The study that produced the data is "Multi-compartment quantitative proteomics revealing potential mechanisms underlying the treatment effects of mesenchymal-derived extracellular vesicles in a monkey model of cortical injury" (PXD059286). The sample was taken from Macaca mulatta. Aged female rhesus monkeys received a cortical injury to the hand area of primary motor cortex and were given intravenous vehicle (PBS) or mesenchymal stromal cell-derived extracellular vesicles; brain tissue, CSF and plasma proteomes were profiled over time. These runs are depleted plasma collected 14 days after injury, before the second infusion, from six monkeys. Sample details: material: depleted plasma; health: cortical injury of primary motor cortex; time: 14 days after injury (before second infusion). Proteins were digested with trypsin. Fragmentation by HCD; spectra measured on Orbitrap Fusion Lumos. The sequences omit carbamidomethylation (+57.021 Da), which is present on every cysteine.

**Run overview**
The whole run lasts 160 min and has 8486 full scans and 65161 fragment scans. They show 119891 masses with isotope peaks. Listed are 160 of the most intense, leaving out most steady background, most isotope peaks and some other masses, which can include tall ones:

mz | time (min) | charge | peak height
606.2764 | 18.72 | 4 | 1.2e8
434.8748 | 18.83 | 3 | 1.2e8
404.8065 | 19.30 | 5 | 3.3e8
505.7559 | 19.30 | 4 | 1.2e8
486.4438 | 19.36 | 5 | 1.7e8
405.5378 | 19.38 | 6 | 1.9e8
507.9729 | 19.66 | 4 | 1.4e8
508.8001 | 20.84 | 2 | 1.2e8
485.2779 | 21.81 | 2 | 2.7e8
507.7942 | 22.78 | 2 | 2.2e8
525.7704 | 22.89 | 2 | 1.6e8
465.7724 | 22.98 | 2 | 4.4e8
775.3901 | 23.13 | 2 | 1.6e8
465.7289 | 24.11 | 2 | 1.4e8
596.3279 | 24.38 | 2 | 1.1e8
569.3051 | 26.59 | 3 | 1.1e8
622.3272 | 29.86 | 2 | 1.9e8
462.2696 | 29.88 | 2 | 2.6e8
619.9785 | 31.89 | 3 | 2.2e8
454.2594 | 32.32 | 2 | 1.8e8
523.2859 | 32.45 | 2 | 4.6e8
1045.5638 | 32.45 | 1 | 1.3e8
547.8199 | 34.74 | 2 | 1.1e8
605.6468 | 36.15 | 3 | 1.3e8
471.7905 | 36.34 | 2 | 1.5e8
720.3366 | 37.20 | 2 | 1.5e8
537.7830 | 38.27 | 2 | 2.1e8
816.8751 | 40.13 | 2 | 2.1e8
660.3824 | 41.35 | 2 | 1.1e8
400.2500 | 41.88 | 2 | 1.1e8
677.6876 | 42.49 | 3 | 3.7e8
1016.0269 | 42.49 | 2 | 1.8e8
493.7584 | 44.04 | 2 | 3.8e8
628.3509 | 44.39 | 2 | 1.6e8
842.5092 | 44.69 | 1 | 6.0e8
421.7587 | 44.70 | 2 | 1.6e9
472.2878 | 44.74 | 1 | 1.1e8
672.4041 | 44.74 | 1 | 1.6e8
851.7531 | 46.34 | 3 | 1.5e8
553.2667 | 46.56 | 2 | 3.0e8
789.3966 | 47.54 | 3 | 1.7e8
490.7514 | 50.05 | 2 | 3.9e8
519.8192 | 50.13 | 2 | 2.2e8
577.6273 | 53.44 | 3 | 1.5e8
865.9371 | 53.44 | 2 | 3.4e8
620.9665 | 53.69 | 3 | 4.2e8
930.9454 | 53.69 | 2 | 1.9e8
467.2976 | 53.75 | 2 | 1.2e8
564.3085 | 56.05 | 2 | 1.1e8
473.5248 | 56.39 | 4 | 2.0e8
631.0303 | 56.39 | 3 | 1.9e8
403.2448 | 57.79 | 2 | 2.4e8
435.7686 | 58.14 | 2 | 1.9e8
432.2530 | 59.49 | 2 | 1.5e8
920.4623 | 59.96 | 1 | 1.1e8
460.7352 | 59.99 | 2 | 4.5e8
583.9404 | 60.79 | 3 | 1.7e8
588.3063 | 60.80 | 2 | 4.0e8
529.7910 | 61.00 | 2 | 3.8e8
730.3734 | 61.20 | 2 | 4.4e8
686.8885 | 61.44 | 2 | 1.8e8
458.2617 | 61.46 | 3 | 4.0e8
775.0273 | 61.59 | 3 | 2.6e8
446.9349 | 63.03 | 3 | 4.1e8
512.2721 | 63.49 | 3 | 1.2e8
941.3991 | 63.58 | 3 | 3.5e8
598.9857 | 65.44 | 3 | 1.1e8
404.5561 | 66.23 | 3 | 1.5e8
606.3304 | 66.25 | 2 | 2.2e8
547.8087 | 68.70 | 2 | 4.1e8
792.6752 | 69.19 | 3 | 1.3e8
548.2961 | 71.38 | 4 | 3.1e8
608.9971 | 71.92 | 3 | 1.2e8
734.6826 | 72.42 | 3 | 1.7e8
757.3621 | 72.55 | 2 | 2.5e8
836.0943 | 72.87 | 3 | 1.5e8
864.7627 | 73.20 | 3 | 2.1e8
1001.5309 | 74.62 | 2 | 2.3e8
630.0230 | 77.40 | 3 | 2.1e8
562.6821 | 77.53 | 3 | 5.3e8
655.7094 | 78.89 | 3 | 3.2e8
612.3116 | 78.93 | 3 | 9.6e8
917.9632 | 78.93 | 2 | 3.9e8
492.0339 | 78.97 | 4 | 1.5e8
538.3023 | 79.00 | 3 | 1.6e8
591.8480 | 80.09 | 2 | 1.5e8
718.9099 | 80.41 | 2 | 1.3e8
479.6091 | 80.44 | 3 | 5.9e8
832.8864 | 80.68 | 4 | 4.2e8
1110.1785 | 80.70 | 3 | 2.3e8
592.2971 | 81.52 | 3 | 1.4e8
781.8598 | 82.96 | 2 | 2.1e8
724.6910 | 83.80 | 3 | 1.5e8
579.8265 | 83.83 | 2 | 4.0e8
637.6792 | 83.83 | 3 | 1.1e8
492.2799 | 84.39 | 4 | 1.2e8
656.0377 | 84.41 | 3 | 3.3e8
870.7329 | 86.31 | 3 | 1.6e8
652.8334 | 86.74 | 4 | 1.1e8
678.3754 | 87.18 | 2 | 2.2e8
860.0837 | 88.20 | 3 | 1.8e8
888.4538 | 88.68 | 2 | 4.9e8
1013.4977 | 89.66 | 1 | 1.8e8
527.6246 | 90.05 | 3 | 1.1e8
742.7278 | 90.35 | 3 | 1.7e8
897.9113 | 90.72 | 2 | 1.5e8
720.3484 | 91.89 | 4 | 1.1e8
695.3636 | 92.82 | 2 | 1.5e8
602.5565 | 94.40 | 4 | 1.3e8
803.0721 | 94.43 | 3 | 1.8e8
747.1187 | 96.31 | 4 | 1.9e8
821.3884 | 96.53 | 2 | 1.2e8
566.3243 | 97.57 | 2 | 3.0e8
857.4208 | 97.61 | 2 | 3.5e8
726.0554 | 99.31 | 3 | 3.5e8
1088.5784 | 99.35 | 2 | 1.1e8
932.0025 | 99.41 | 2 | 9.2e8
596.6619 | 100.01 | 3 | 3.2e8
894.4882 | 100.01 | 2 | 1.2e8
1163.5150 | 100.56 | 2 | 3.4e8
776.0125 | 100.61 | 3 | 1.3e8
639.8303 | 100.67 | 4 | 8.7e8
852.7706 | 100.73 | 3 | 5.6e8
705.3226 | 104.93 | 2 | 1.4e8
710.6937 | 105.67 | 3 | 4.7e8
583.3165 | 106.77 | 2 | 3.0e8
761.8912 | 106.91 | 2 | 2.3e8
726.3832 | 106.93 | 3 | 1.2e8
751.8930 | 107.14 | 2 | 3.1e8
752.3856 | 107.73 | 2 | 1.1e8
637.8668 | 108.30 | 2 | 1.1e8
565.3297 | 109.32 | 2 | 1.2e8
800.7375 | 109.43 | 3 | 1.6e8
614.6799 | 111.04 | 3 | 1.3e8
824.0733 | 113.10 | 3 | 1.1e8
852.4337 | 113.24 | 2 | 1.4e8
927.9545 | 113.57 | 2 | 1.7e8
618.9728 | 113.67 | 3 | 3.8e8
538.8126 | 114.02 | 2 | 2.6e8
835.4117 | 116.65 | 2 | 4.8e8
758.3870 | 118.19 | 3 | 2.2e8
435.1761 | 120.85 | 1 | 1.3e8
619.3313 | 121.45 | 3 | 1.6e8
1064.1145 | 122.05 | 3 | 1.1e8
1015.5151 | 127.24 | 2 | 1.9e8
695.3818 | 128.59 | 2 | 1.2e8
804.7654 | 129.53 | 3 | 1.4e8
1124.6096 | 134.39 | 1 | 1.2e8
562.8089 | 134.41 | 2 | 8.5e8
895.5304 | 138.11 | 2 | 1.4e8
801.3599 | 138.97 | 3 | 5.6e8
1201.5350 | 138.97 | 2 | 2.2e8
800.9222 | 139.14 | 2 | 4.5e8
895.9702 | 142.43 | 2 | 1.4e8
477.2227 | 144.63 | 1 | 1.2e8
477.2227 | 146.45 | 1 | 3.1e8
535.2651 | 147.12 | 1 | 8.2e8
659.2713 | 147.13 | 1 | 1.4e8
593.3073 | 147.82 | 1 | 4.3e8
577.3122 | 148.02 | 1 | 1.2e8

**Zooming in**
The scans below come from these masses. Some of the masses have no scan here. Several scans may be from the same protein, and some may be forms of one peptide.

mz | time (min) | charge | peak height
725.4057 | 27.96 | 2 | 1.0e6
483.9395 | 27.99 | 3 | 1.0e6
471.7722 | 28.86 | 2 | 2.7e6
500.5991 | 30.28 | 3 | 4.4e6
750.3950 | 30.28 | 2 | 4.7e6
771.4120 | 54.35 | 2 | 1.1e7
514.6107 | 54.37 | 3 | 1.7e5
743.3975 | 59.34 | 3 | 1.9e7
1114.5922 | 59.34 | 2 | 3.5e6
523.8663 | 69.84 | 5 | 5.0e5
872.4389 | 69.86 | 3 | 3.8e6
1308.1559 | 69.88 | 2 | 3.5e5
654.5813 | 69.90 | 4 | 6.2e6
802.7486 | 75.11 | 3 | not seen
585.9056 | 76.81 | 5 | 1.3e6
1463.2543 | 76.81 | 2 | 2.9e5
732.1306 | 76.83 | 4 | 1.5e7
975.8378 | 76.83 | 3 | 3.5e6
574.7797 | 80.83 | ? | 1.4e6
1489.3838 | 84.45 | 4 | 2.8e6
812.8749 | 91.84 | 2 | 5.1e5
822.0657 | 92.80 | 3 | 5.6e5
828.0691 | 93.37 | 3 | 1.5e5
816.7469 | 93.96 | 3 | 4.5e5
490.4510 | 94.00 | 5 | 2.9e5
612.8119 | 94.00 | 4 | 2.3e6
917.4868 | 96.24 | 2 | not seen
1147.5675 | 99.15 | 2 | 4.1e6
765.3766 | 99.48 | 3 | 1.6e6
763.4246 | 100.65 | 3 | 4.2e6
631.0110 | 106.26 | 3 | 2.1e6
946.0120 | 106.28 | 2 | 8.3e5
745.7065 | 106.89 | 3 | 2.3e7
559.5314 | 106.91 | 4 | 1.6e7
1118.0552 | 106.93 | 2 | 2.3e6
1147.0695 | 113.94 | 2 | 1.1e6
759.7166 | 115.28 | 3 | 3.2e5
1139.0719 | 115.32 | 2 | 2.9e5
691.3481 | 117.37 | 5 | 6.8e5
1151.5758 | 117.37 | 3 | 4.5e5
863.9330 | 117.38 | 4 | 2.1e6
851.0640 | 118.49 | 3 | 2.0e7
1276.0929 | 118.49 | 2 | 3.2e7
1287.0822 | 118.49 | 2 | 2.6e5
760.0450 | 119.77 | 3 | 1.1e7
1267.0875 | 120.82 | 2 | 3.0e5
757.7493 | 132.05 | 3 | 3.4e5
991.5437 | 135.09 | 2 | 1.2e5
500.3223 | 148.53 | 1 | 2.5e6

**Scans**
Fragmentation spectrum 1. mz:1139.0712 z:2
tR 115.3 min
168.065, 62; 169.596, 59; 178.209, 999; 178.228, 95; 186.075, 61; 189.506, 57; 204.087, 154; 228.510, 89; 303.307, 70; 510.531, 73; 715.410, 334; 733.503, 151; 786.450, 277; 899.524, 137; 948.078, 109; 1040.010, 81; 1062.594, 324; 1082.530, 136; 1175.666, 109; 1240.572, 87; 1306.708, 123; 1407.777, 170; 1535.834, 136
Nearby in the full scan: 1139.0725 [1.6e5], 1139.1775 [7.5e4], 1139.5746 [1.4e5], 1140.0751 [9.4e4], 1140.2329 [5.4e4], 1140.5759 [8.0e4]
Fragment ions: y7 = 715.410, y10 = 1062.594, y8 = 786.450, y13 = 1407.777, y9 = 899.524, y20^2 = 1082.530, y14 = 1535.834, y12 = 1306.708, y11 = 1175.666
Candidate: LPQGCGEQTMIYLAPTLAASR (90%)

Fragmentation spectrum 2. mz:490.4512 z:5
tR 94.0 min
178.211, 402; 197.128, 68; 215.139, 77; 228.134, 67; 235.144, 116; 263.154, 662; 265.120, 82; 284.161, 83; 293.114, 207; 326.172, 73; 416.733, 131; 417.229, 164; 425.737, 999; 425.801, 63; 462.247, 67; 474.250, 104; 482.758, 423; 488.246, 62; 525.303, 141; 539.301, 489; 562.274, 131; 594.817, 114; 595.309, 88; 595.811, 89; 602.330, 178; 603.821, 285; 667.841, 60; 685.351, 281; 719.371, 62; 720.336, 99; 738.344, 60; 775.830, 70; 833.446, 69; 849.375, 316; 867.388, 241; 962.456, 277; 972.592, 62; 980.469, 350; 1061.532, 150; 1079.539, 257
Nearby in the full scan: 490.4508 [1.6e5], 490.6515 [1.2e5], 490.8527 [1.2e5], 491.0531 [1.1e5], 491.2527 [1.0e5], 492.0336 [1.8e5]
Fragment ions: y7^2 = 425.737, y4^2 = 263.154, y9^2 = 539.301, y8^2 = 482.758, b9 = 980.469, b8-H2O = 849.375, y10^2 = 603.821, y11^2 = 685.351, b10 = 1079.539, b8 = 867.388, internal-YE = 293.114, b10-H2O = 1061.532, y4 = 525.303, y7-H2O^2 = 416.733, y10-H2O^2 = 594.817, y8-NH3^2 = 474.250, b7-H2O = 720.336, y10-NH3^2+i = 595.811, y10-NH3^2 = 595.309, y7^3 = 284.161, internal-YE-CO = 265.120, internal-PLD = 326.172, y7-NH3 = 833.446, internal-LN = 228.134, b7 = 738.344
Candidate: EGAIHTEELVYELNPLDHRGR (90%)

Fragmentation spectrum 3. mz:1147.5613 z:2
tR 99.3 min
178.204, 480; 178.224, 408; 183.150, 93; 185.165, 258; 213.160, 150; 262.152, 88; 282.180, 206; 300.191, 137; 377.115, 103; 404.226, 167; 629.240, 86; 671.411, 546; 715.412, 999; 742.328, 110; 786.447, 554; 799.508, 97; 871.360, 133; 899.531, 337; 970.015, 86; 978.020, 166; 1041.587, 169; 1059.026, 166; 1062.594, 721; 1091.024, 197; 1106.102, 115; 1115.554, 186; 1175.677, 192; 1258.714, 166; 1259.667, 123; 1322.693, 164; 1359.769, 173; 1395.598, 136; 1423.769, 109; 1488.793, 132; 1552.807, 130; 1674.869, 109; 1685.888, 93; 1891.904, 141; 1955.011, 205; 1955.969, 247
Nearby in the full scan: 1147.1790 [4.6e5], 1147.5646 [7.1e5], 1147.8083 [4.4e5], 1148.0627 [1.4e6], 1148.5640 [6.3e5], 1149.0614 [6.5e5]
Against scan 1, this peptide measures about 16.98 Da heavier. The peaks in common include that scan's y7, y8, y9, y10 and y11. Moved by the same mass, divided by the ion's charge: scan 1's y14 to 1552.807, y20^2 to 1091.024.
Fragment ions: y7 = 715.412, y10 = 1062.594, y8 = 786.447, y9 = 899.531, internal-LAP = 282.180, y20^2 = 1091.024, y11 = 1175.677, y13-CH4SO = 1359.769, y4 = 404.226, y20-CH4SO^2 = 1059.026, y12-CH4SO = 1258.714, b12 = 1395.598, b8 = 871.360, y14 = 1552.807, b7 = 742.328, y16-CH4SO = 1674.869, y13 = 1423.769, a2 = 183.150, y2 = 262.152, internal-PQGCGE = 629.240
Candidate: LPQGCGEQ[Deamidated]TM[Oxidation]IYLAPTLAASR (99%)

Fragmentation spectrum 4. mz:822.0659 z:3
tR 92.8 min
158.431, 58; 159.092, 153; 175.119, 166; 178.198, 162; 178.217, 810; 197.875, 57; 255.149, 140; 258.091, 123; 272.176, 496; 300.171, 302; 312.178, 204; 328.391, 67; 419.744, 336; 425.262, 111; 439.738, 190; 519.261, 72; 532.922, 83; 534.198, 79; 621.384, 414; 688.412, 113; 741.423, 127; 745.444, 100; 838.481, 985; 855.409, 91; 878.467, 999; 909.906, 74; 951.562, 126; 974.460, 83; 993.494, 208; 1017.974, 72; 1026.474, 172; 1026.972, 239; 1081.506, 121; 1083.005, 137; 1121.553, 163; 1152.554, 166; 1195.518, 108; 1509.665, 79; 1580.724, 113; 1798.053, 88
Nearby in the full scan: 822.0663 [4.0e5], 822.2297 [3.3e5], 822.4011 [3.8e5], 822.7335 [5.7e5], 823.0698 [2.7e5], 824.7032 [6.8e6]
Fragment ions: y7 = 878.467, a2 = 272.176, y5 = 621.384, b2 = 300.171, y18^2+i = 1026.972, y8 = 993.494, y2 = 312.178, y7^2 = 439.738, y18^2 = 1026.474, y1 = 175.119, y9 = 1121.553, immonium W = 159.092, y19^2 = 1083.005, internal-PC = 258.091, y14 = 1580.724, y3 = 425.262
Candidate: WLLSQQQAD[Dehydrated]GSFQDPCPVIHR (45%); WLLSQQQADGS[Dehydrated]FQDPCPVIHR (35%); WLLS[Dehydrated]QQQADGSFQDPCPVIHR (5%)
Too few site-determining ions to place the modification firmly.

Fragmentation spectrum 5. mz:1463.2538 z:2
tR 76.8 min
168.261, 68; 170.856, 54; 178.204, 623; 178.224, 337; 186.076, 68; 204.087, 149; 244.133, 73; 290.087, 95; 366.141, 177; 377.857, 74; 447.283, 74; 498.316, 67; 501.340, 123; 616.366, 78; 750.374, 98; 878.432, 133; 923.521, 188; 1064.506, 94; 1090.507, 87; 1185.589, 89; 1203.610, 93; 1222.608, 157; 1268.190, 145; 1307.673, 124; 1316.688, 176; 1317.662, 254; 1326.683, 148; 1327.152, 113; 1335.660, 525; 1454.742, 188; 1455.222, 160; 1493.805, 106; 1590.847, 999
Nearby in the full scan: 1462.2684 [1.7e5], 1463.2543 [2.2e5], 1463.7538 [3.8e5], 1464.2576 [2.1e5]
Fragment ions: y14 = 1590.847, b11 = 1335.660, b11-H2O = 1317.662, y8 = 923.521, p-NH3^2 = 1454.742, y23-NH3^2 = 1316.688, b7 = 878.432, a11 = 1307.673, y4 = 501.340, y13 = 1493.805, b6 = 750.374, b8 = 1064.506, y21^2 = 1203.610, y5 = 616.366
Candidate: YLDKTEQWSALPPETKDHAVDLIQK (90%)

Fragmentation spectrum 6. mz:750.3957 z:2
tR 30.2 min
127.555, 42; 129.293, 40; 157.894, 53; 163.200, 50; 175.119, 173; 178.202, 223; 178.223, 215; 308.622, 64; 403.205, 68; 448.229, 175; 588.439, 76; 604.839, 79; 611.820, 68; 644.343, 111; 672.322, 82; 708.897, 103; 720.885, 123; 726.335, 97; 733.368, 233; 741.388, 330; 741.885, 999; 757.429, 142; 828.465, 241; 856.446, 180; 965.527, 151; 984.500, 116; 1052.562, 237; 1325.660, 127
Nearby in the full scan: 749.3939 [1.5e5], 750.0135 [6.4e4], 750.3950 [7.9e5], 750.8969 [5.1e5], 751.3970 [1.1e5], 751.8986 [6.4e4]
Fragment ions: p-NH3^2 = 741.885, p-H2O^2 = 741.388, y7 = 828.465, y9 = 1052.562, b8 = 856.446, b4 = 448.229, y1 = 175.119, y8 = 965.527, y6 = 757.429, b12 = 1325.660, b9 = 984.500, y5 = 644.343, b7-NH3 = 726.335, b6 = 672.322, y10^2 = 604.839, y3 = 403.205
Candidate: SGFRSHALQLNNR (99%)

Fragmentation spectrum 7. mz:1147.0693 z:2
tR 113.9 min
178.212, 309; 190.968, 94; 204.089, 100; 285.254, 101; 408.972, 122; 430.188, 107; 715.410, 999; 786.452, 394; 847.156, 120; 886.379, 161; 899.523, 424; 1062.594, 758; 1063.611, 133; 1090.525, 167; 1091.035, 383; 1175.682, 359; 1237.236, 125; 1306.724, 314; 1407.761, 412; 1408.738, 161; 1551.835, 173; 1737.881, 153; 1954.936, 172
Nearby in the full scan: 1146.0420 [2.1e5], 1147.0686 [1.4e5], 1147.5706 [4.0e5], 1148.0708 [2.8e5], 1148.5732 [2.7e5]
Relative to scan 3, the neutral mass is about 0.98 Da lighter. Recurring here: that scan's y7, y8, y9, y10 and y11. Shifted by that mass, divided by the ion's charge: scan 3's y14 to 1551.835, y20^2 to 1090.525.
Fragment ions: y7 = 715.410, y10 = 1062.594, y9 = 899.523, y8 = 786.452, y20^2+i = 1091.035, y11 = 1175.682, y14 = 1551.835, y18 = 1954.936, y20^2 = 1090.525, y16 = 1737.881
Candidate: LPQGCGEQTM[Oxidation]IYLAPTLAASR (90%)

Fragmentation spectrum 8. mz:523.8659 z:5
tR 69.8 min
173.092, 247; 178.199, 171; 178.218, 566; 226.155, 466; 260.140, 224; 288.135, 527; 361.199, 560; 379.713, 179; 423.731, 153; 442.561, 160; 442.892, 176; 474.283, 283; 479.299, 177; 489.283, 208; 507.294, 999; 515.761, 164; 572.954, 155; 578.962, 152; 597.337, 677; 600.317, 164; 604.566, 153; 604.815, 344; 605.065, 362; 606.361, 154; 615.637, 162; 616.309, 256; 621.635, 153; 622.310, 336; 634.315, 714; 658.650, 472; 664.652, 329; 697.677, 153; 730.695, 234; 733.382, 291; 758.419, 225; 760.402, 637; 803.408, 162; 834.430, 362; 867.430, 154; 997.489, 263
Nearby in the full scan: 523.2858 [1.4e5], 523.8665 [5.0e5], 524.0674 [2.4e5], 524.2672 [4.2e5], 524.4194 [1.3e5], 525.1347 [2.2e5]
Fragment ions: b5-H2O = 507.294, y4 = 634.315, y2 = 361.199, internal-PK = 226.155, y6 = 834.430, y15^3 = 664.652, y5 = 733.382, y3 = 474.283, y7 = 997.489, a2 = 173.092, y17^3 = 730.695, y12^2 = 803.408, y13^2 = 867.430, b6-H2O = 606.361, y16^3 = 697.677, y14^3 = 621.635
Candidate: EAPKVVEEQESRVHYTVCIWR (99%)

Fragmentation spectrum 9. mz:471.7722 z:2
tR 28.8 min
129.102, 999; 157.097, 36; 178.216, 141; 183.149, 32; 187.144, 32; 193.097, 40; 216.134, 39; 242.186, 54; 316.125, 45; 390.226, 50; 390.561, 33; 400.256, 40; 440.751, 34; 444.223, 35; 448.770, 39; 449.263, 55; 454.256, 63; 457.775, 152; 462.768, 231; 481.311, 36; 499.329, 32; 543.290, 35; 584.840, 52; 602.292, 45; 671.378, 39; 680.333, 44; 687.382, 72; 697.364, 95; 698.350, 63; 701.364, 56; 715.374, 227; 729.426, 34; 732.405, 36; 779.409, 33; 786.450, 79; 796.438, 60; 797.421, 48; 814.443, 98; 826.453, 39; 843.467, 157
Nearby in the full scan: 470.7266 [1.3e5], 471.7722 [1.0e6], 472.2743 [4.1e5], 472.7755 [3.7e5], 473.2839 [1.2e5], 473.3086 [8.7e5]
Fragment ions: no assignments
Candidate: no reliable match

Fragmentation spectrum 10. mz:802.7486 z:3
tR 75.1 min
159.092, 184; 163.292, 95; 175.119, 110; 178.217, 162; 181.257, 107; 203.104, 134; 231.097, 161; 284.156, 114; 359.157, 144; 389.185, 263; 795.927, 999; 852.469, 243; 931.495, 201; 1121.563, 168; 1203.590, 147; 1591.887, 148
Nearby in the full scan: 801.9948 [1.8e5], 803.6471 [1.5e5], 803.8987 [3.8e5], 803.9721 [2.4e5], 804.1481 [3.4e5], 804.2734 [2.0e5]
Fragment ions: y14^2 = 795.927, y15^2 = 852.469, y17^2 = 931.495, immonium W = 159.092, b20-H2O^2 = 1121.563, b2 = 231.097, b3 = 359.157, a2 = 203.104
Candidate: TEQWSALPPETKDHAVDLIQK (90%)

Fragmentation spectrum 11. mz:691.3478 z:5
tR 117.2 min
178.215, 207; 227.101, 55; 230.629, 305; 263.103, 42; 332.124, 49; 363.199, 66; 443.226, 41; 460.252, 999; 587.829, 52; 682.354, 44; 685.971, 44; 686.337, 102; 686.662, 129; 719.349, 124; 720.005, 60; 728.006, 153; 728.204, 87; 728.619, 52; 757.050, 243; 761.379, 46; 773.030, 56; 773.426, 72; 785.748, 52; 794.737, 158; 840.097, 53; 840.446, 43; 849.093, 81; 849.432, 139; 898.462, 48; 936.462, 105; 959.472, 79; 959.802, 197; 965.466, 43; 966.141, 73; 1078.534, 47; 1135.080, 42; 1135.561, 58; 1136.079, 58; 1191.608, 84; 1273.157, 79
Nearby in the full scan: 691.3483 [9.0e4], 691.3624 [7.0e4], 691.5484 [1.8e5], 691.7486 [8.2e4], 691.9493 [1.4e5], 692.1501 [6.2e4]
Fragment ions: y4 = 460.252, y4^2 = 230.629, b20^3 = 757.050, b21^3 = 794.737, b22^3+i = 849.432, b19^3 = 719.349, b8 = 936.462, b18^3 = 686.337, b21^2 = 1191.608, b22^3 = 849.093, y17^2 = 959.472, b22^2 = 1273.157, b7 = 773.426, y3 = 363.199, b19^2 = 1078.534, y7 = 761.379, b25^3 = 965.466, b20^2 = 1135.080, internal-FD = 263.103, y4-NH3 = 443.226
Candidate: LTSLSDRYVSHFETEGPHVLLYFDSVPTSR (90%)

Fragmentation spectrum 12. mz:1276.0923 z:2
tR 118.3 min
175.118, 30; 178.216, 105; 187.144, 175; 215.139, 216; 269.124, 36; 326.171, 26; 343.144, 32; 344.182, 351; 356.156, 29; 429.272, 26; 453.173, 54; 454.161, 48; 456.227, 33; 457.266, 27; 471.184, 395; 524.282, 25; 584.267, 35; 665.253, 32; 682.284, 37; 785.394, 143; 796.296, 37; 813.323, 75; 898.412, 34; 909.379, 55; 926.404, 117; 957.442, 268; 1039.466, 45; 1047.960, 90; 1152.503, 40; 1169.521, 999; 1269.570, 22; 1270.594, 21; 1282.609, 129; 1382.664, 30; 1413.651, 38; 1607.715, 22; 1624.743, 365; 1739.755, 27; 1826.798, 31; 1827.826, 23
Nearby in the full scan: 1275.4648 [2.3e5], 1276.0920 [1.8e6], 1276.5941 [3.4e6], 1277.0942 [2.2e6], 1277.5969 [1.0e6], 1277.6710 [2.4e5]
Fragment ions: y10 = 1169.521, internal-PGNSD = 471.184, y14 = 1624.743, b3 = 344.182, y8 = 957.442, b2 = 215.139, a2 = 187.144, y6 = 785.394, y11 = 1282.609, y19^2 = 1047.960, y10-NH3 = 1152.503, y12 = 1413.651, internal-PGN = 269.124, internal-PNMI = 456.227, internal-PNM = 343.144, y16 = 1826.798, y1 = 175.118, b13 = 1382.664, internal-PGNS = 356.156, b4 = 457.266, y15 = 1739.755, a4 = 429.272, b3-H2O = 326.171, y4 = 524.282, y14-NH3 = 1607.715, b12 = 1269.570
Candidate: TLEIPGNSDPNMIPDGDFNSYVR (99%)

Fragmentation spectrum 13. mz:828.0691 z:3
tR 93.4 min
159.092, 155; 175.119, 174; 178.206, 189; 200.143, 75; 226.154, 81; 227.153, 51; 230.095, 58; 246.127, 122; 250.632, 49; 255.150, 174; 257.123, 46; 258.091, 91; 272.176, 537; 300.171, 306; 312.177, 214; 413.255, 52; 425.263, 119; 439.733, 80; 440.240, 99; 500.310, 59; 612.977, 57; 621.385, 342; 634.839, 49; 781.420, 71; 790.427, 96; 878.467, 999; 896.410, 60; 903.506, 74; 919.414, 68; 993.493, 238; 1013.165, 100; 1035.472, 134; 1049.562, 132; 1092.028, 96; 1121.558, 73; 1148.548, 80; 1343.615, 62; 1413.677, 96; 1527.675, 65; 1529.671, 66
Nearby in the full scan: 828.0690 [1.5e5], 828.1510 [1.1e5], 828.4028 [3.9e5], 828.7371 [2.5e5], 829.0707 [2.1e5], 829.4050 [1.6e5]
Fragment ions: y7 = 878.467, a2 = 272.176, y5 = 621.385, b2 = 300.171, y8 = 993.493, y2 = 312.177, y1 = 175.119, immonium W = 159.092, y18^2 = 1035.472, y3 = 425.263, y19^2 = 1092.028, internal-PC = 258.091, y20^2 = 1148.548, y7^2 = 439.733, y9 = 1121.558, y6 = 781.420, y16-NH3^2 = 919.414, y13 = 1527.675, b12-H2O = 1343.615, internal-PC-CO = 230.095, b3 = 413.255, internal-QQ = 257.123
Candidate: WLLSQQQADGSFQDPCPVIHR (99%)

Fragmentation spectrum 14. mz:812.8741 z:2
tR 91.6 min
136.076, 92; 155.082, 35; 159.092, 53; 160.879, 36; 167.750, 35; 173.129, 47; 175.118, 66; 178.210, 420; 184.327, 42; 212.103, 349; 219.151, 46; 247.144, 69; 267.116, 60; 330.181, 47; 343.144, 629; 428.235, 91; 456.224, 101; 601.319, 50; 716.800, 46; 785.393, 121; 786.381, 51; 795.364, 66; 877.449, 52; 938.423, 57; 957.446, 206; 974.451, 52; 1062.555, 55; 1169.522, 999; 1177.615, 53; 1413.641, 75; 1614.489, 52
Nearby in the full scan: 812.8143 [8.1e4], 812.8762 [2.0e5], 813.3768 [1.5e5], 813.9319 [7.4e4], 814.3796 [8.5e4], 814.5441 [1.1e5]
Against scan 12, the neutral mass is about 926.44 Da lighter. Recurring here: scan 12's y1, y6, y8, y10 and y12. Shifted by that mass: that scan's b13 to 456.224 (b4 here).
Fragment ions: y10 = 1169.522, b3 = 343.144, b2 = 212.103, y8 = 957.446, y6 = 785.393, b4 = 456.224, immonium Y = 136.076, a4 = 428.235, y12 = 1413.641, y1 = 175.118
Candidate: PNMIPDGDFNSYVR (90%)

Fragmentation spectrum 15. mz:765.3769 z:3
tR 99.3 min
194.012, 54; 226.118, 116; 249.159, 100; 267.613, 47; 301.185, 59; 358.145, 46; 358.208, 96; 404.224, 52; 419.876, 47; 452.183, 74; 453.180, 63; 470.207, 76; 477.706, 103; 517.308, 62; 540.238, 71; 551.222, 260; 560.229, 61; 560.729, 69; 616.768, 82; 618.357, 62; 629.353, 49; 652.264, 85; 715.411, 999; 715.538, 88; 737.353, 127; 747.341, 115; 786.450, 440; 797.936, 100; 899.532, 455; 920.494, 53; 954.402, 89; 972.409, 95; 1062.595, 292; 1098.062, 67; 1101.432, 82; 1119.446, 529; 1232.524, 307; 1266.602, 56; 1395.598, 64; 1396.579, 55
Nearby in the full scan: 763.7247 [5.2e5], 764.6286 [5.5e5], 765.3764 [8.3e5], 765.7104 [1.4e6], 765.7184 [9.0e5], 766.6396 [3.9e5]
Fragment ions: y7 = 715.411, b10 = 1119.446, y9 = 899.532, y8 = 786.450, b11 = 1232.524, y10 = 1062.595, y7^2 = 358.208, b9 = 972.409, b9-H2O = 954.402, b10-H2O = 1101.432, b12 = 1395.598, y6 = 618.357, y5 = 517.308, y4 = 404.224
Candidate: LPQ[Deamidated]GCGEQTM[Oxidation]IYLAPTLAASR (45%); LPQGCGEQ[Deamidated]TM[Oxidation]IYLAPTLAASR (40%)
Too few site-determining ions to place the modification firmly.

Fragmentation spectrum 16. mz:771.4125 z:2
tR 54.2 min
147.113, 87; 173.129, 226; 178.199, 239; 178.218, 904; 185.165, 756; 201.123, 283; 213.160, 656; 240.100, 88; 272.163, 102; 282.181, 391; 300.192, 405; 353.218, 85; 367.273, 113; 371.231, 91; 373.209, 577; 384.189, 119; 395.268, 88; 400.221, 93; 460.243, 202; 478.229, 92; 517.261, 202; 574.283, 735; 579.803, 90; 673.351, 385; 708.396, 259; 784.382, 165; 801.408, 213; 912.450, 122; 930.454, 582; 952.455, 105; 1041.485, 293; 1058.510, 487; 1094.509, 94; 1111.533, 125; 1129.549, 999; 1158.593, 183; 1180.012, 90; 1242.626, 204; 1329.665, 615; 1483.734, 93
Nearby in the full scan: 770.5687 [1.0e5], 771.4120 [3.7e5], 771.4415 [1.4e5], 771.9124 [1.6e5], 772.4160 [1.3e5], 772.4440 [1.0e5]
Fragment ions: y11 = 1129.549, a2 = 185.165, y6 = 574.283, b2 = 213.160, y13 = 1329.665, y9 = 930.454, y3 = 373.209, y10 = 1058.510, b3 = 300.192, b3-H2O = 282.181, y7 = 673.351, y10-NH3 = 1041.485, internal-LS = 201.123, internal-LS-CO = 173.129, y8 = 801.408, y12 = 1242.626, y4 = 460.243, y5 = 517.261, y8-NH3 = 784.382, y11-H2O = 1111.533, y9-H2O = 912.450, internal-SLA = 272.163, internal-SLAQ = 400.221, b4-H2O = 395.268, y1 = 147.113
Candidate: VLSLAQEQVGGSPEK (99%)

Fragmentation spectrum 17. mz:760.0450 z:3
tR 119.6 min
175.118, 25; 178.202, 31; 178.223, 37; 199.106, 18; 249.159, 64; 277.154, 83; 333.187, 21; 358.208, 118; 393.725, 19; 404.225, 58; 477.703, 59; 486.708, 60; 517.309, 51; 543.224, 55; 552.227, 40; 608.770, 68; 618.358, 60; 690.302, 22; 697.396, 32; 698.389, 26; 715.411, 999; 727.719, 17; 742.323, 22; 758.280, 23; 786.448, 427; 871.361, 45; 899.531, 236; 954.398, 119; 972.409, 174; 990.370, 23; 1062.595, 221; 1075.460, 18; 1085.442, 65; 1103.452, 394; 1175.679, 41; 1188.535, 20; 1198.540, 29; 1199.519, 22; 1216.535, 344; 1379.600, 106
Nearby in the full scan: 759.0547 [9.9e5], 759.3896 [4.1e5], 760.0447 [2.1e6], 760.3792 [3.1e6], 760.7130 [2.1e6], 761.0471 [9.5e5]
Compared with scan 1, the neutral mass is about 0.99 Da heavier. The peaks in common include scan 1's y7, y8, y9, y10 and y11.
Fragment ions: y7 = 715.411, y8 = 786.448, b10 = 1103.452, b11 = 1216.535, y9 = 899.531, y10 = 1062.595, b9 = 972.409, b9-H2O = 954.398, y7^2 = 358.208, b12 = 1379.600, internal-IY = 277.154, b10-H2O = 1085.442, internal-IY-CO = 249.159, y6 = 618.358, y4 = 404.225, y5 = 517.309, b8 = 871.361, y11 = 1175.679, y7-H2O = 697.396, y7-NH3 = 698.389, y1 = 175.118, b7 = 742.323, y3 = 333.187, a11 = 1188.535, y8^2 = 393.725, a10 = 1075.460, internal-PT = 199.106
Candidate: LPQGCGEQ[Deamidated]TMIYLAPTLAASR (80%); LPQ[Deamidated]GCGEQTMIYLAPTLAASR (15%)
Too few site-determining ions to place the modification firmly.

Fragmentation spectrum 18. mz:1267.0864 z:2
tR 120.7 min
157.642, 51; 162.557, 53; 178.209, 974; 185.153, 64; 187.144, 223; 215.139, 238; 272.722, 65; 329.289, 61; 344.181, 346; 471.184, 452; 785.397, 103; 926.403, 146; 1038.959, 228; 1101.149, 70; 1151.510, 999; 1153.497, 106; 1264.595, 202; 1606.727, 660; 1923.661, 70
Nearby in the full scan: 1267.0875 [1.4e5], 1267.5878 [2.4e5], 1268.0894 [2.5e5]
Fragment ions: y10 = 1151.510, y14 = 1606.727, internal-PGNSD = 471.184, b3 = 344.181, b2 = 215.139, y19^2 = 1038.959, a2 = 187.144, y11 = 1264.595, y6 = 785.397
Candidate: TLEIPGNSDPNMIPD[Dehydrated]GDFNSYVR (20%); TLEIPGNSDPNMIPDGD[Dehydrated]FNSYVR (20%)
Too few site-determining ions to place the modification firmly.

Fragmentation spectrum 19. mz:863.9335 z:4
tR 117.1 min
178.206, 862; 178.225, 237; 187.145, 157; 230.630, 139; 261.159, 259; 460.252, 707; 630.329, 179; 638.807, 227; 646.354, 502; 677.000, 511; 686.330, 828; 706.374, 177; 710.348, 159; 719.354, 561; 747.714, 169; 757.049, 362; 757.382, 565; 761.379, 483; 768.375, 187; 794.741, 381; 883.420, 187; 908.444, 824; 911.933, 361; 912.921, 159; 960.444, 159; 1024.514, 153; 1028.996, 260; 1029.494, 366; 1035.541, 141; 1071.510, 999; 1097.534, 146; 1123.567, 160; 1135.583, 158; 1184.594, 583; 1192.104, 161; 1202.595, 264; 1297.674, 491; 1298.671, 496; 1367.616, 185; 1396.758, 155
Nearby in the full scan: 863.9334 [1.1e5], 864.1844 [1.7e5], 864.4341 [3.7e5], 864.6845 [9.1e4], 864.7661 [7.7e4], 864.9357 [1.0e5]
The same neutral mass as scan 11, in a different charge state and at about the same time. Shared peaks include scan 11's b18^3, b19^3, b20^3, b21^3, y4, y4^2 and y7.
Fragment ions: y9 = 1071.510, b18^3 = 686.330, y8 = 908.444, y4 = 460.252, y10 = 1184.594, b20^3+i = 757.382, b19^3 = 719.354, y6 = 646.354, y11+i = 1298.671, y11 = 1297.674, y7 = 761.379, b21^3 = 794.741, b18^2+i = 1029.494, b20^3 = 757.049, b16^2 = 911.933, b18^2 = 1028.996, b13^2 = 768.375, b15^2 = 883.420, b11^2 = 630.329, b17^2 = 960.444, a2 = 187.145, y12 = 1396.758, y19^2 = 1097.534, b9 = 1035.541, y4^2 = 230.630
Candidate: LTSLSDRYVSHFETEGPHVLLYFDSVPTSR (90%)

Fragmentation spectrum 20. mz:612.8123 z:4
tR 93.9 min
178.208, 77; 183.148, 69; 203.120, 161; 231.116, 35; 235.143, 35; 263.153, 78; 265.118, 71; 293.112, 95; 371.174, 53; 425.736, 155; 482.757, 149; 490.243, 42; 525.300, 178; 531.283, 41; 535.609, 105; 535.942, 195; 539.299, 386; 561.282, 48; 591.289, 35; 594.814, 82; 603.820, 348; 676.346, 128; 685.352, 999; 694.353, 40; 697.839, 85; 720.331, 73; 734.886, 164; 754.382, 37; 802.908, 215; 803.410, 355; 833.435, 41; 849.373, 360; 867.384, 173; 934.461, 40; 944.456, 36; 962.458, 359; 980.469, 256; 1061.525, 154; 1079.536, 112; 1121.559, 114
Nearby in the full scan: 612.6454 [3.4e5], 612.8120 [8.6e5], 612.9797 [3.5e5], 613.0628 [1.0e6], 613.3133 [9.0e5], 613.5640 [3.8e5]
The same neutral mass as scan 2, in a different charge state and at about the same time. The peaks in common include that scan's b10, y4, y4^2, y7^2, y8^2, y9^2, y10^2 and y11^2.
Fragment ions: y11^2 = 685.352, y9^2 = 539.299, b8-H2O = 849.373, y10^2 = 603.820, b9 = 980.469, y4 = 525.300, b8 = 867.384, y12^2 = 734.886, y7^2 = 425.736, b10-H2O = 1061.525, y8^2 = 482.757, y11-H2O^2 = 676.346, b10 = 1079.536, internal-YE = 293.112, y10-H2O^2 = 594.814, y4^2 = 263.153, b7-H2O = 720.331, internal-YE-CO = 265.118, b5-H2O = 490.243, y7-NH3 = 833.435, b6-H2O = 591.289
Candidate: EGAIHTEELVYELNPLDHRGR (90%)

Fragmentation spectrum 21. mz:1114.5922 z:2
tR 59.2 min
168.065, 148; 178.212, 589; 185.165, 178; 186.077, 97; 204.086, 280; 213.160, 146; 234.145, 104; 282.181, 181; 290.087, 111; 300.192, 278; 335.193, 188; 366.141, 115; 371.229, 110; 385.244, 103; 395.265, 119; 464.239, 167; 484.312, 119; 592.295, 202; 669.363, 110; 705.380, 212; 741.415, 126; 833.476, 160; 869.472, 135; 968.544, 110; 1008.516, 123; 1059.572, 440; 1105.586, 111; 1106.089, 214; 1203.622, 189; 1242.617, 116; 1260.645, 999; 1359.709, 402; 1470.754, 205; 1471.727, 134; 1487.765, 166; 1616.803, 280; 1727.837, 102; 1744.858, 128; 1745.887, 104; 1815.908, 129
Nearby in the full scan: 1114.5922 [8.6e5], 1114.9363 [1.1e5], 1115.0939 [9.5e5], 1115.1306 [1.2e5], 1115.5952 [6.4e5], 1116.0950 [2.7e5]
Compared with scan 16, this peptide measures about 686.36 Da heavier. Shared peaks include scan 16's b2 and b3. Moved by the same mass: scan 16's y1 to 833.476 (y7 here), y3 to 1059.572 (y9 here), y5 to 1203.622 (y11 here), y6 to 1260.645 (y12 here), y7 to 1359.709 (y13 here).
Fragment ions: y12 = 1260.645, y9 = 1059.572, y13 = 1359.709, y15 = 1616.803, b3 = 300.192, p-NH3^2 = 1106.089, y6 = 705.380, y14-NH3 = 1470.754, y5 = 592.295, y11 = 1203.622, y3 = 335.193, b3-H2O = 282.181, a2 = 185.165, y4 = 464.239, y14 = 1487.765, y7 = 833.476, b2 = 213.160, b8 = 869.472, y17 = 1815.908, y16 = 1744.858, b7 = 741.415, y19^2 = 1008.516, b5 = 484.312, b4-H2O = 395.265, p-H2O^2 = 1105.586, internal-EKL = 371.229, b9 = 968.544, y2 = 234.145, internal-LSLA = 385.244, y16-NH3 = 1727.837
Candidate: VLSLAQEQVGGSPEKLQETSK (99%)

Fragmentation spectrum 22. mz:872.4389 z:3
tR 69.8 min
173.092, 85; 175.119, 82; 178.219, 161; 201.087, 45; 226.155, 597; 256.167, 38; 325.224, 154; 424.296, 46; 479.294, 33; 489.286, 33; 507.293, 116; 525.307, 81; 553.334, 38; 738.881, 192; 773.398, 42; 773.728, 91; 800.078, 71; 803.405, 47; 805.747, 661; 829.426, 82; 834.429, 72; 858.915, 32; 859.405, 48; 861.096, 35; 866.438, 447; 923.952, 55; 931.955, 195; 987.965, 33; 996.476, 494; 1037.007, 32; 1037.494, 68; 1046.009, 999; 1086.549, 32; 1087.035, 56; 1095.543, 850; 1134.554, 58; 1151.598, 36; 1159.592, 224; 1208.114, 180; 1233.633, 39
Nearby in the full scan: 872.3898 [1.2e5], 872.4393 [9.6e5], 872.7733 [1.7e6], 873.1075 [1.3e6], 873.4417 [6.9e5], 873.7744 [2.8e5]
Fragment ions: y16^2 = 1046.009, y17^2 = 1095.543, y19^3 = 805.747, internal-PK = 226.155, y15^2 = 996.476, p-H2O^3 = 866.438, y18^2 = 1159.592, y14^2 = 931.955, y11^2 = 738.881, y19^2 = 1208.114, internal-PKV = 325.224, b5-H2O = 507.293, y18^3+i = 773.728, a2 = 173.092, y20^3 = 829.426, y1 = 175.119, b5 = 525.307, y6 = 834.429, y16-NH3^2 = 1037.494, y8 = 1134.554, y17-NH3^2 = 1087.035, y12^2 = 803.405, internal-PKVV = 424.296, b2 = 201.087, y18^3 = 773.398, y9 = 1233.633, internal-PKVVE = 553.334, y15-NH3^2 = 987.965, y13-NH3^2 = 858.915, y17-H2O^2 = 1086.549, y16-H2O^2 = 1037.007
Candidate: EAPKVVEEQESRVHYTVCIWR (99%)

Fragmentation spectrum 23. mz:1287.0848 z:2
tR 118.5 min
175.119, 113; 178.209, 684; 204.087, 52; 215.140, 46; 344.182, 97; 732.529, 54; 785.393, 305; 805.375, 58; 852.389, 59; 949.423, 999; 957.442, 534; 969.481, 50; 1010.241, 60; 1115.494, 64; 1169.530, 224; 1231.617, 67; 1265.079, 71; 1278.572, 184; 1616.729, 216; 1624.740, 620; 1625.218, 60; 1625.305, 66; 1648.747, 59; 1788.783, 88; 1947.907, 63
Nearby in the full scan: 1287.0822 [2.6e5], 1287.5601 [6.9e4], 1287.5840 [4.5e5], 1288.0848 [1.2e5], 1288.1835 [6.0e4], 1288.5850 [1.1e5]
Fragment ions: b9 = 949.423, y14 = 1624.740, y8 = 957.442, y6 = 785.393, y10 = 1169.530, b15 = 1616.729, p-NH3^2 = 1278.572, y1 = 175.119, b3 = 344.182, b17 = 1788.783, y20^2 = 1115.494, b2 = 215.140
Candidate: TLEIPGNSDPNMIPDGDFNSYVR and a sodium ion in place of a proton (+21.982 Da), position not fixed by the fragments (40%)

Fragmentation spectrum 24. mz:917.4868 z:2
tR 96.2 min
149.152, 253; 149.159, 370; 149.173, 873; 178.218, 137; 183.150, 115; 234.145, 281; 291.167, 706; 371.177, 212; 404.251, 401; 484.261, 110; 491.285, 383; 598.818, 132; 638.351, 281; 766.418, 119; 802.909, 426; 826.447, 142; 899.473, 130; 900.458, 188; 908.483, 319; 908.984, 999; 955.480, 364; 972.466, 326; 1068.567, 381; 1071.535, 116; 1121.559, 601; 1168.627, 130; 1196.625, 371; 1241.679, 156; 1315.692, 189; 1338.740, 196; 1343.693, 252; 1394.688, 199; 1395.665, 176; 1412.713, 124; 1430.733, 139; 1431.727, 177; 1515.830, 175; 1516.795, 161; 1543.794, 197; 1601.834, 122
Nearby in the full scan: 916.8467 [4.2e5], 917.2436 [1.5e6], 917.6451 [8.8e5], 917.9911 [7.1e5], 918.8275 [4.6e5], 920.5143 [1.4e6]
Fragment ions: p-NH3^2 = 908.984, y3 = 291.167, y4 = 404.251, y5 = 491.285, b9 = 1068.567, b10 = 1196.625, b8 = 955.480, p-H2O^2 = 908.483, y6 = 638.351, y2 = 234.145, b11 = 1343.693, b13 = 1543.794, b12+i = 1431.727, b7 = 826.447, b12 = 1430.733, b10^2 = 598.818, a10 = 1168.627, b12-H2O = 1412.713, y7 = 766.418
Candidate: QIRGLEEELQFSLGSK (99%)

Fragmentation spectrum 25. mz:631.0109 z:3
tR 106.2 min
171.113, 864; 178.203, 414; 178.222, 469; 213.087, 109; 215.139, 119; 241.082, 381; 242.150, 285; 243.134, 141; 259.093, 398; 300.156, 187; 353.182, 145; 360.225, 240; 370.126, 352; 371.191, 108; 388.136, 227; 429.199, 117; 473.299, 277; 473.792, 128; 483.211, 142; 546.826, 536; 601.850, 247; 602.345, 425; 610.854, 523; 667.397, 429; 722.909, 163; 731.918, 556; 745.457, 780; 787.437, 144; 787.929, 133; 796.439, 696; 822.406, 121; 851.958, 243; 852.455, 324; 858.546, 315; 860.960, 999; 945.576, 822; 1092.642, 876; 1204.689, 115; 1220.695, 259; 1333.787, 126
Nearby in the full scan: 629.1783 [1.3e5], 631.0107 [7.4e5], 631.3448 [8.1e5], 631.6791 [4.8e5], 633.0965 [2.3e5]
Fragment ions: y15^2 = 860.960, y10 = 1092.642, b2 = 171.113, y9 = 945.576, y7 = 745.457, y14^2 = 796.439, y13^2 = 731.918, y10^2 = 546.826, y11^2 = 610.854, y12^2 = 667.397, y11-NH3^2 = 602.345, internal-EE = 259.093, internal-EE-H2O = 241.082, internal-EEE-H2O = 370.126, y15-NH3^2 = 852.455, y8 = 858.546, internal-LQ = 242.150, y11 = 1220.695, y11-H2O^2 = 601.850, y15-H2O^2 = 851.958, y3 = 360.225, internal-EEE = 388.136, b3 = 300.156, y13-H2O^2 = 722.909, internal-ELQ-H2O = 353.182, y14-H2O^2 = 787.437, internal-LE = 243.134, y14-NH3^2 = 787.929, y12 = 1333.787, internal-LE-CO = 215.139, b4 = 429.199, internal-ELQ = 371.191
Candidate: GLEEELQFSLGSKINVK (99%)

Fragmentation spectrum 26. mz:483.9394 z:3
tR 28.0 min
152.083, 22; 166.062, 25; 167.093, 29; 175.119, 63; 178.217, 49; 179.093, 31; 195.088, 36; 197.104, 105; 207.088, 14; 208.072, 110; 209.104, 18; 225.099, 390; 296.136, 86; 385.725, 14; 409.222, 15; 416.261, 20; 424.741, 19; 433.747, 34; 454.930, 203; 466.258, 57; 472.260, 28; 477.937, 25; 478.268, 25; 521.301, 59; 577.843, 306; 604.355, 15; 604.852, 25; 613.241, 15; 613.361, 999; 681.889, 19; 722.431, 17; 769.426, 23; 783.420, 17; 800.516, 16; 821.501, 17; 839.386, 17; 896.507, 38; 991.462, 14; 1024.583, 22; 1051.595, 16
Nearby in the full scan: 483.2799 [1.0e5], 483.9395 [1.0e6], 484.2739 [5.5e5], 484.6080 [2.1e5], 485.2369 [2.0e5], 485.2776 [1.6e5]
Fragment ions: y10^2 = 613.361, b2 = 225.099, y9^2 = 577.843, y11^3 = 454.930, a2 = 197.104, b3 = 296.136, y1 = 175.119, y8^2 = 521.301, y7-NH3 = 896.507, p-NH3^3 = 478.268, y10-NH3^2 = 604.852, p-H2O^3 = 477.937, y3 = 416.261, y11^2 = 681.889, internal-HA = 209.104, y6-NH3 = 783.420, b4 = 409.222, b2-H2O = 207.088
Candidate: SHALQLNNRQIR (99%)

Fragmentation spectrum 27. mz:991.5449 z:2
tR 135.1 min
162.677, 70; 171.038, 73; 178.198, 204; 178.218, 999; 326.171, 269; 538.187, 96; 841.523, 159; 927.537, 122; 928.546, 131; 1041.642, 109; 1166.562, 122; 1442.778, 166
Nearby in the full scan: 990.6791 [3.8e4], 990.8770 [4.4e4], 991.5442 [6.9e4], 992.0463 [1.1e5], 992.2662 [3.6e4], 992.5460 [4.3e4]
Fragment ions: b3 = 326.171, y16 = 1442.778, y9 = 841.523, y10 = 928.546, y11 = 1041.642
Candidate: PLDTLGSEGALSPGGVASLLK (90%)

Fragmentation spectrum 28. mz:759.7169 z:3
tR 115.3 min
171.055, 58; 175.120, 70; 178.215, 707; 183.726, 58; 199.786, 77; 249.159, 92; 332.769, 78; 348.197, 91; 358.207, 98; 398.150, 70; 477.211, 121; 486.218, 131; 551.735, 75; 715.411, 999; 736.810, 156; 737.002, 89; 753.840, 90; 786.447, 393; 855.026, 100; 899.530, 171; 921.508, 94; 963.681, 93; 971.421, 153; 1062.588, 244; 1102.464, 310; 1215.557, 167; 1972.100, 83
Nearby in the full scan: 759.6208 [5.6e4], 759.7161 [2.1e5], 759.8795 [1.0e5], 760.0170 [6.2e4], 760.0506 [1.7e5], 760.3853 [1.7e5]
The same neutral mass as scan 1, in a different charge state and at about the same time. The peaks in common include that scan's y7, y8, y9 and y10.
Fragment ions: y7 = 715.411, y8 = 786.447, b10 = 1102.464, y10 = 1062.588, y9 = 899.530, b11 = 1215.557, b9 = 971.421, y7^2 = 358.207, y1 = 175.120
Candidate: LPQGCGEQTMIYLAPTLAASR (90%)

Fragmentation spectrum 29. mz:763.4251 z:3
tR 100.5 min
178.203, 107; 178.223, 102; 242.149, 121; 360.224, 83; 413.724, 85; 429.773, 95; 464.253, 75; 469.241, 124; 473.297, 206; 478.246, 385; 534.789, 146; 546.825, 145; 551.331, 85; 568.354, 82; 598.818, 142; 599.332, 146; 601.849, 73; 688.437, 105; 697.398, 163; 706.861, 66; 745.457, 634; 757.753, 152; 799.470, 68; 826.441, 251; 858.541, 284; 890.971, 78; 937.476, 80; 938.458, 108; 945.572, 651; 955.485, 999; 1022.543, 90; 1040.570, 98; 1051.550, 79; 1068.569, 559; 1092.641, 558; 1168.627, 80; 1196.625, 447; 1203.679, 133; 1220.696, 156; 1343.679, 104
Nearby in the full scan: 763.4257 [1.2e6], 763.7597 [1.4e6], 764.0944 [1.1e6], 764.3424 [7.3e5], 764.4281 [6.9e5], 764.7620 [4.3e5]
Relative to scan 25, the neutral mass is about 397.24 Da heavier. Recurring here: that scan's y3, y7, y8, y9, y10, y10^2 and y11. Moved by the same mass: that scan's b2 to 568.354 (b5 here), b3 to 697.398 (b6 here), b4 to 826.441 (b7 here).
Fragment ions: b8 = 955.485, y9 = 945.572, y7 = 745.457, b9 = 1068.569, y10 = 1092.641, b10 = 1196.625, b8^2 = 478.246, y8 = 858.541, b7 = 826.441, b6 = 697.398, y11 = 1220.696, p-NH3^3 = 757.753, b9^2 = 534.789, y10^2 = 546.825, b10^2 = 598.818, y11-NH3 = 1203.679, b8-H2O^2 = 469.241, b2 = 242.149, b8-NH3 = 938.458, y6 = 688.437, a9 = 1040.570, y8^2 = 429.773, b5-NH3 = 551.331, b7^2 = 413.724, y3 = 360.224, b5 = 568.354, a10 = 1168.627, b8-H2O = 937.476, b9-NH3 = 1051.550, y11-H2O^2 = 601.849, b12-H2O^2 = 706.861
Candidate: QIRGLEEELQFSLGSKINVK (99%)

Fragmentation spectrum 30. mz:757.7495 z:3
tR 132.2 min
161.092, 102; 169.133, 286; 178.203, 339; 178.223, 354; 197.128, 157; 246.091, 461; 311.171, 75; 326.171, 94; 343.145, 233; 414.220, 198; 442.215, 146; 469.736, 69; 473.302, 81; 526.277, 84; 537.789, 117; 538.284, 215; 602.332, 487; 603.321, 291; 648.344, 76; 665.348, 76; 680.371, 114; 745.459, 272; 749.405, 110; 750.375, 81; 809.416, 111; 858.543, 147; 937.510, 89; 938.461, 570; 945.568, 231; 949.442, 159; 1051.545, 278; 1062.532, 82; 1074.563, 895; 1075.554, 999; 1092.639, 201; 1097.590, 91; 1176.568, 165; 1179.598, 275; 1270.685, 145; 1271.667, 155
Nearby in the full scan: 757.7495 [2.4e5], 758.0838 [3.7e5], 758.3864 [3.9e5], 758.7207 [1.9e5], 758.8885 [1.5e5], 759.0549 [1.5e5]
Compared with scan 29, the neutral mass is about 17.03 Da lighter. The peaks in common include scan 29's y7, y8, y9 and y10. Moved by the same mass, divided by the ion's charge: that scan's b6 to 680.371, b7 to 809.416, b8 to 938.461, b8^2 to 469.736, b9 to 1051.545.
Fragment ions: b8 = 938.461, y11-NH3^2 = 602.332, b9 = 1051.545, b10 = 1179.598, y7 = 745.459, y9 = 945.568, y10 = 1092.639, a2 = 197.128, y8 = 858.543, b6 = 680.371, b7 = 809.416, y17-NH3^2 = 937.510, b9^2 = 526.277, y4 = 473.302, b8^2 = 469.736
Candidate: [Gln->pyro-Glu]-QIRGLEEELQFSLGSKINVK (90%)

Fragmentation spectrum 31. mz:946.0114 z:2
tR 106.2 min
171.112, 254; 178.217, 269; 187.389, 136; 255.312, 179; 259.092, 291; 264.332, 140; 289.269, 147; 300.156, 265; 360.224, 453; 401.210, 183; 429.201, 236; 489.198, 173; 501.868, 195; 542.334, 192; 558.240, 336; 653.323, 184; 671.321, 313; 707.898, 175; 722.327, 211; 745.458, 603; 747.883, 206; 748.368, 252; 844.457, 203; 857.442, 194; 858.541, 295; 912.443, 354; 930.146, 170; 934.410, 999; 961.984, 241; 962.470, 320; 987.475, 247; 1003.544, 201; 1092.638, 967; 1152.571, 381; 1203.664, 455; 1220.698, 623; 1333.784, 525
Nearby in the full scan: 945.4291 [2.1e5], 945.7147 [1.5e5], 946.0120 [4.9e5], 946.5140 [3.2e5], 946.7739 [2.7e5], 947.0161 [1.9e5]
The same neutral mass as scan 25, at another charge and at about the same time. The peaks in common include that scan's b3, b4, y3, y7, y8, y10, y11 and y12.
Fragment ions: y10 = 1092.638, y11 = 1220.698, y7 = 745.458, y12 = 1333.784, y11-NH3 = 1203.664, y3 = 360.224, b5 = 558.240, b6 = 671.321, y8 = 858.541, internal-EE = 259.092, b3 = 300.156, b2 = 171.112, b4 = 429.201, b6-H2O = 653.323
Candidate: GLEEELQFSLGSKINVK (99%)

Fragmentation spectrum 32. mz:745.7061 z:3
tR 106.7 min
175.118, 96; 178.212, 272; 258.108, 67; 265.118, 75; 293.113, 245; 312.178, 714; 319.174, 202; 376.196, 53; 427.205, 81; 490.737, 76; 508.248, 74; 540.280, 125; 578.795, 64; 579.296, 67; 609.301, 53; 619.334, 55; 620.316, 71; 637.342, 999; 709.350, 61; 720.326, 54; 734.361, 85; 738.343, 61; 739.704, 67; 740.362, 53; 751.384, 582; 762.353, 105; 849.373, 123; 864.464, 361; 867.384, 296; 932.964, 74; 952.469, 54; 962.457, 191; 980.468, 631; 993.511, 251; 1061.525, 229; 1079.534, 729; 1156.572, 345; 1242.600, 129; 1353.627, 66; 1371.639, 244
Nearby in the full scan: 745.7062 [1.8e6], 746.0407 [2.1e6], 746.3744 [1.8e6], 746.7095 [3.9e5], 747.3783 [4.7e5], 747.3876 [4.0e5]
Relative to scan 2, the neutral mass is about 213.12 Da lighter. Recurring here: that scan's b7, b8, b9 and b10. Moved by the same mass, divided by the ion's charge: that scan's y4 to 312.178 (y2 here), y7^2 to 319.174 (y5^2 here), y8^2 to 376.196 (y6^2 here), y11^2 to 578.795 (y9^2 here).
Fragment ions: y5 = 637.342, b10 = 1079.534, y2 = 312.178, b9 = 980.468, y6 = 751.384, y7 = 864.464, y9 = 1156.572, b8 = 867.384, y8 = 993.511, internal-YE = 293.113, b12 = 1371.639, b10-H2O = 1061.525, y5^2 = 319.174, b11 = 1242.600, b8-H2O = 849.373, y1 = 175.118, y6-NH3 = 734.361, y3 = 427.205, b9^2 = 490.737, internal-YE-CO = 265.118, y15^2 = 932.964, b5 = 508.248, y5-NH3 = 620.316, y9^2+i = 579.296, p-H2O^3 = 739.704, b3 = 258.108, b12-H2O = 1353.627, y9^2 = 578.795, b7 = 738.343, y5-H2O = 619.334, b7-H2O = 720.326, a9 = 952.469, y6^2 = 376.196, b6 = 609.301
Candidate: EGAIHTEELVYELNPLDHR (99%)

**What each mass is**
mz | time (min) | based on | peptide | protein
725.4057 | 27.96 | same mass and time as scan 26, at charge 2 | SHALQLNNRQIR | C4B
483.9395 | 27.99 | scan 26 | SHALQLNNRQIR | C4B
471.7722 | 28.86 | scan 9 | unlabelled | -
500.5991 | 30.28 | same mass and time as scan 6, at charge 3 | SGFRSHALQLNNR | C4B
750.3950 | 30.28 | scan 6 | SGFRSHALQLNNR | C4B
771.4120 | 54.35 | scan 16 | VLSLAQEQVGGSPEK | C4B
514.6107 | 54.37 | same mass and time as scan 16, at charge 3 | VLSLAQEQVGGSPEK | C4B
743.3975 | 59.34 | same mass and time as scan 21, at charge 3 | VLSLAQEQVGGSPEKLQETSK | C4B
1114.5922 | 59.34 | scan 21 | VLSLAQEQVGGSPEKLQETSK | C4B
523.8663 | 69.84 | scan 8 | EAPKVVEEQESRVHYTVCIWR | C4B
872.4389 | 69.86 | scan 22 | EAPKVVEEQESRVHYTVCIWR | C4B
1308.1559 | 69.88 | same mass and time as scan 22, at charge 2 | EAPKVVEEQESRVHYTVCIWR | C4B
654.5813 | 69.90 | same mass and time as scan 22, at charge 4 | EAPKVVEEQESRVHYTVCIWR | C4B
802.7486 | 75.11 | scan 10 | TEQWSALPPETKDHAVDLIQK | C4B
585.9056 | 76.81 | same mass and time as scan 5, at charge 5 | YLDKTEQWSALPPETKDHAVDLIQK | C4B
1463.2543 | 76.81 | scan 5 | YLDKTEQWSALPPETKDHAVDLIQK | C4B
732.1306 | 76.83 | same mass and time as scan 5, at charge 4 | YLDKTEQWSALPPETKDHAVDLIQK | C4B
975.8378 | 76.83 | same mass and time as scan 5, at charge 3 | YLDKTEQWSALPPETKDHAVDLIQK | C4B
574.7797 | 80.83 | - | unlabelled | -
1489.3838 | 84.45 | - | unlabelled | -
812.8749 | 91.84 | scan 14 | PNMIPDGDFNSYVR | C4B
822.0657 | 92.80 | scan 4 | WLLSQQQAD[Dehydrated]GSFQDPCPVIHR (site uncertain) | C4B
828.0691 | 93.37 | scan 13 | WLLSQQQADGSFQDPCPVIHR | C4B
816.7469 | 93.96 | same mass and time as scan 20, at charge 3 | EGAIHTEELVYELNPLDHRGR | C4B
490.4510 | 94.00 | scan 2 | EGAIHTEELVYELNPLDHRGR | C4B
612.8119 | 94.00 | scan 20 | EGAIHTEELVYELNPLDHRGR | C4B
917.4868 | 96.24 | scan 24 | QIRGLEEELQFSLGSK | C4B
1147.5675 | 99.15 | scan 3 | LPQGCGEQ[Deamidated]TM[Oxidation]IYLAPTLAASR | C4B
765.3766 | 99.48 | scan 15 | LPQ[Deamidated]GCGEQTM[Oxidation]IYLAPTLAASR (site uncertain) | C4B
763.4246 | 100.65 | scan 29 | QIRGLEEELQFSLGSKINVK | C4B
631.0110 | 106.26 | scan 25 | GLEEELQFSLGSKINVK | C4B
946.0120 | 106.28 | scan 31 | GLEEELQFSLGSKINVK | C4B
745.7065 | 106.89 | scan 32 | EGAIHTEELVYELNPLDHR | C4B
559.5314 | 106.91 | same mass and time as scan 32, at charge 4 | EGAIHTEELVYELNPLDHR | C4B
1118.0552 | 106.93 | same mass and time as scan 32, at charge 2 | EGAIHTEELVYELNPLDHR | C4B
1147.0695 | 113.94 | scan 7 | LPQGCGEQTM[Oxidation]IYLAPTLAASR | C4B
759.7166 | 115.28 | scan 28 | LPQGCGEQTMIYLAPTLAASR | C4B
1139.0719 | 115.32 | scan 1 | LPQGCGEQTMIYLAPTLAASR | C4B
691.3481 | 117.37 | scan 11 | LTSLSDRYVSHFETEGPHVLLYFDSVPTSR | C4B
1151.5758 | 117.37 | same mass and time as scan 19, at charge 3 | LTSLSDRYVSHFETEGPHVLLYFDSVPTSR | C4B
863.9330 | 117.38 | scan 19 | LTSLSDRYVSHFETEGPHVLLYFDSVPTSR | C4B
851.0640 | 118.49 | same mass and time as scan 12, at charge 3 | TLEIPGNSDPNMIPDGDFNSYVR | C4B
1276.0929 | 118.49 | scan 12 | TLEIPGNSDPNMIPDGDFNSYVR | C4B
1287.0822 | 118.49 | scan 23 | TLEIPGNSDPNMIPDGDFNSYVR with a sodium ion in place of a proton (+21.982 Da) (unlocalised) (only a guess) | C4B, if the peptide is right
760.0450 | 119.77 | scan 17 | LPQGCGEQ[Deamidated]TMIYLAPTLAASR (site uncertain) | C4B
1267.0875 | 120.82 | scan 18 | TLEIPGNSDPNMIPD[Dehydrated]GDFNSYVR (only a guess) | C4B, if the peptide is right
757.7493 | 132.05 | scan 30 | [Gln->pyro-Glu]-QIRGLEEELQFSLGSKINVK | C4B
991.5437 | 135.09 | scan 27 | PLDTLGSEGALSPGGVASLLK | C4B
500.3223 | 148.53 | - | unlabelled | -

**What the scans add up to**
- Scans 1, 2, 3, 4, 5, 6, 7, 8, 10, 11, 12, 13, 14, 15, 16, 17, 19, 20, 21, 22, 24, 25, 26, 27, 28, 29, 30, 31 and 32: 18 peptides of Complement C4-B preproprotein (C4B, H9YW54). These scans cover residues 936-979, 985-1051, 1085-1126, 1337-1369, 1454-1474 and 1504-1533 of its 1744 residues. Scans 18 and 23 may belong here too.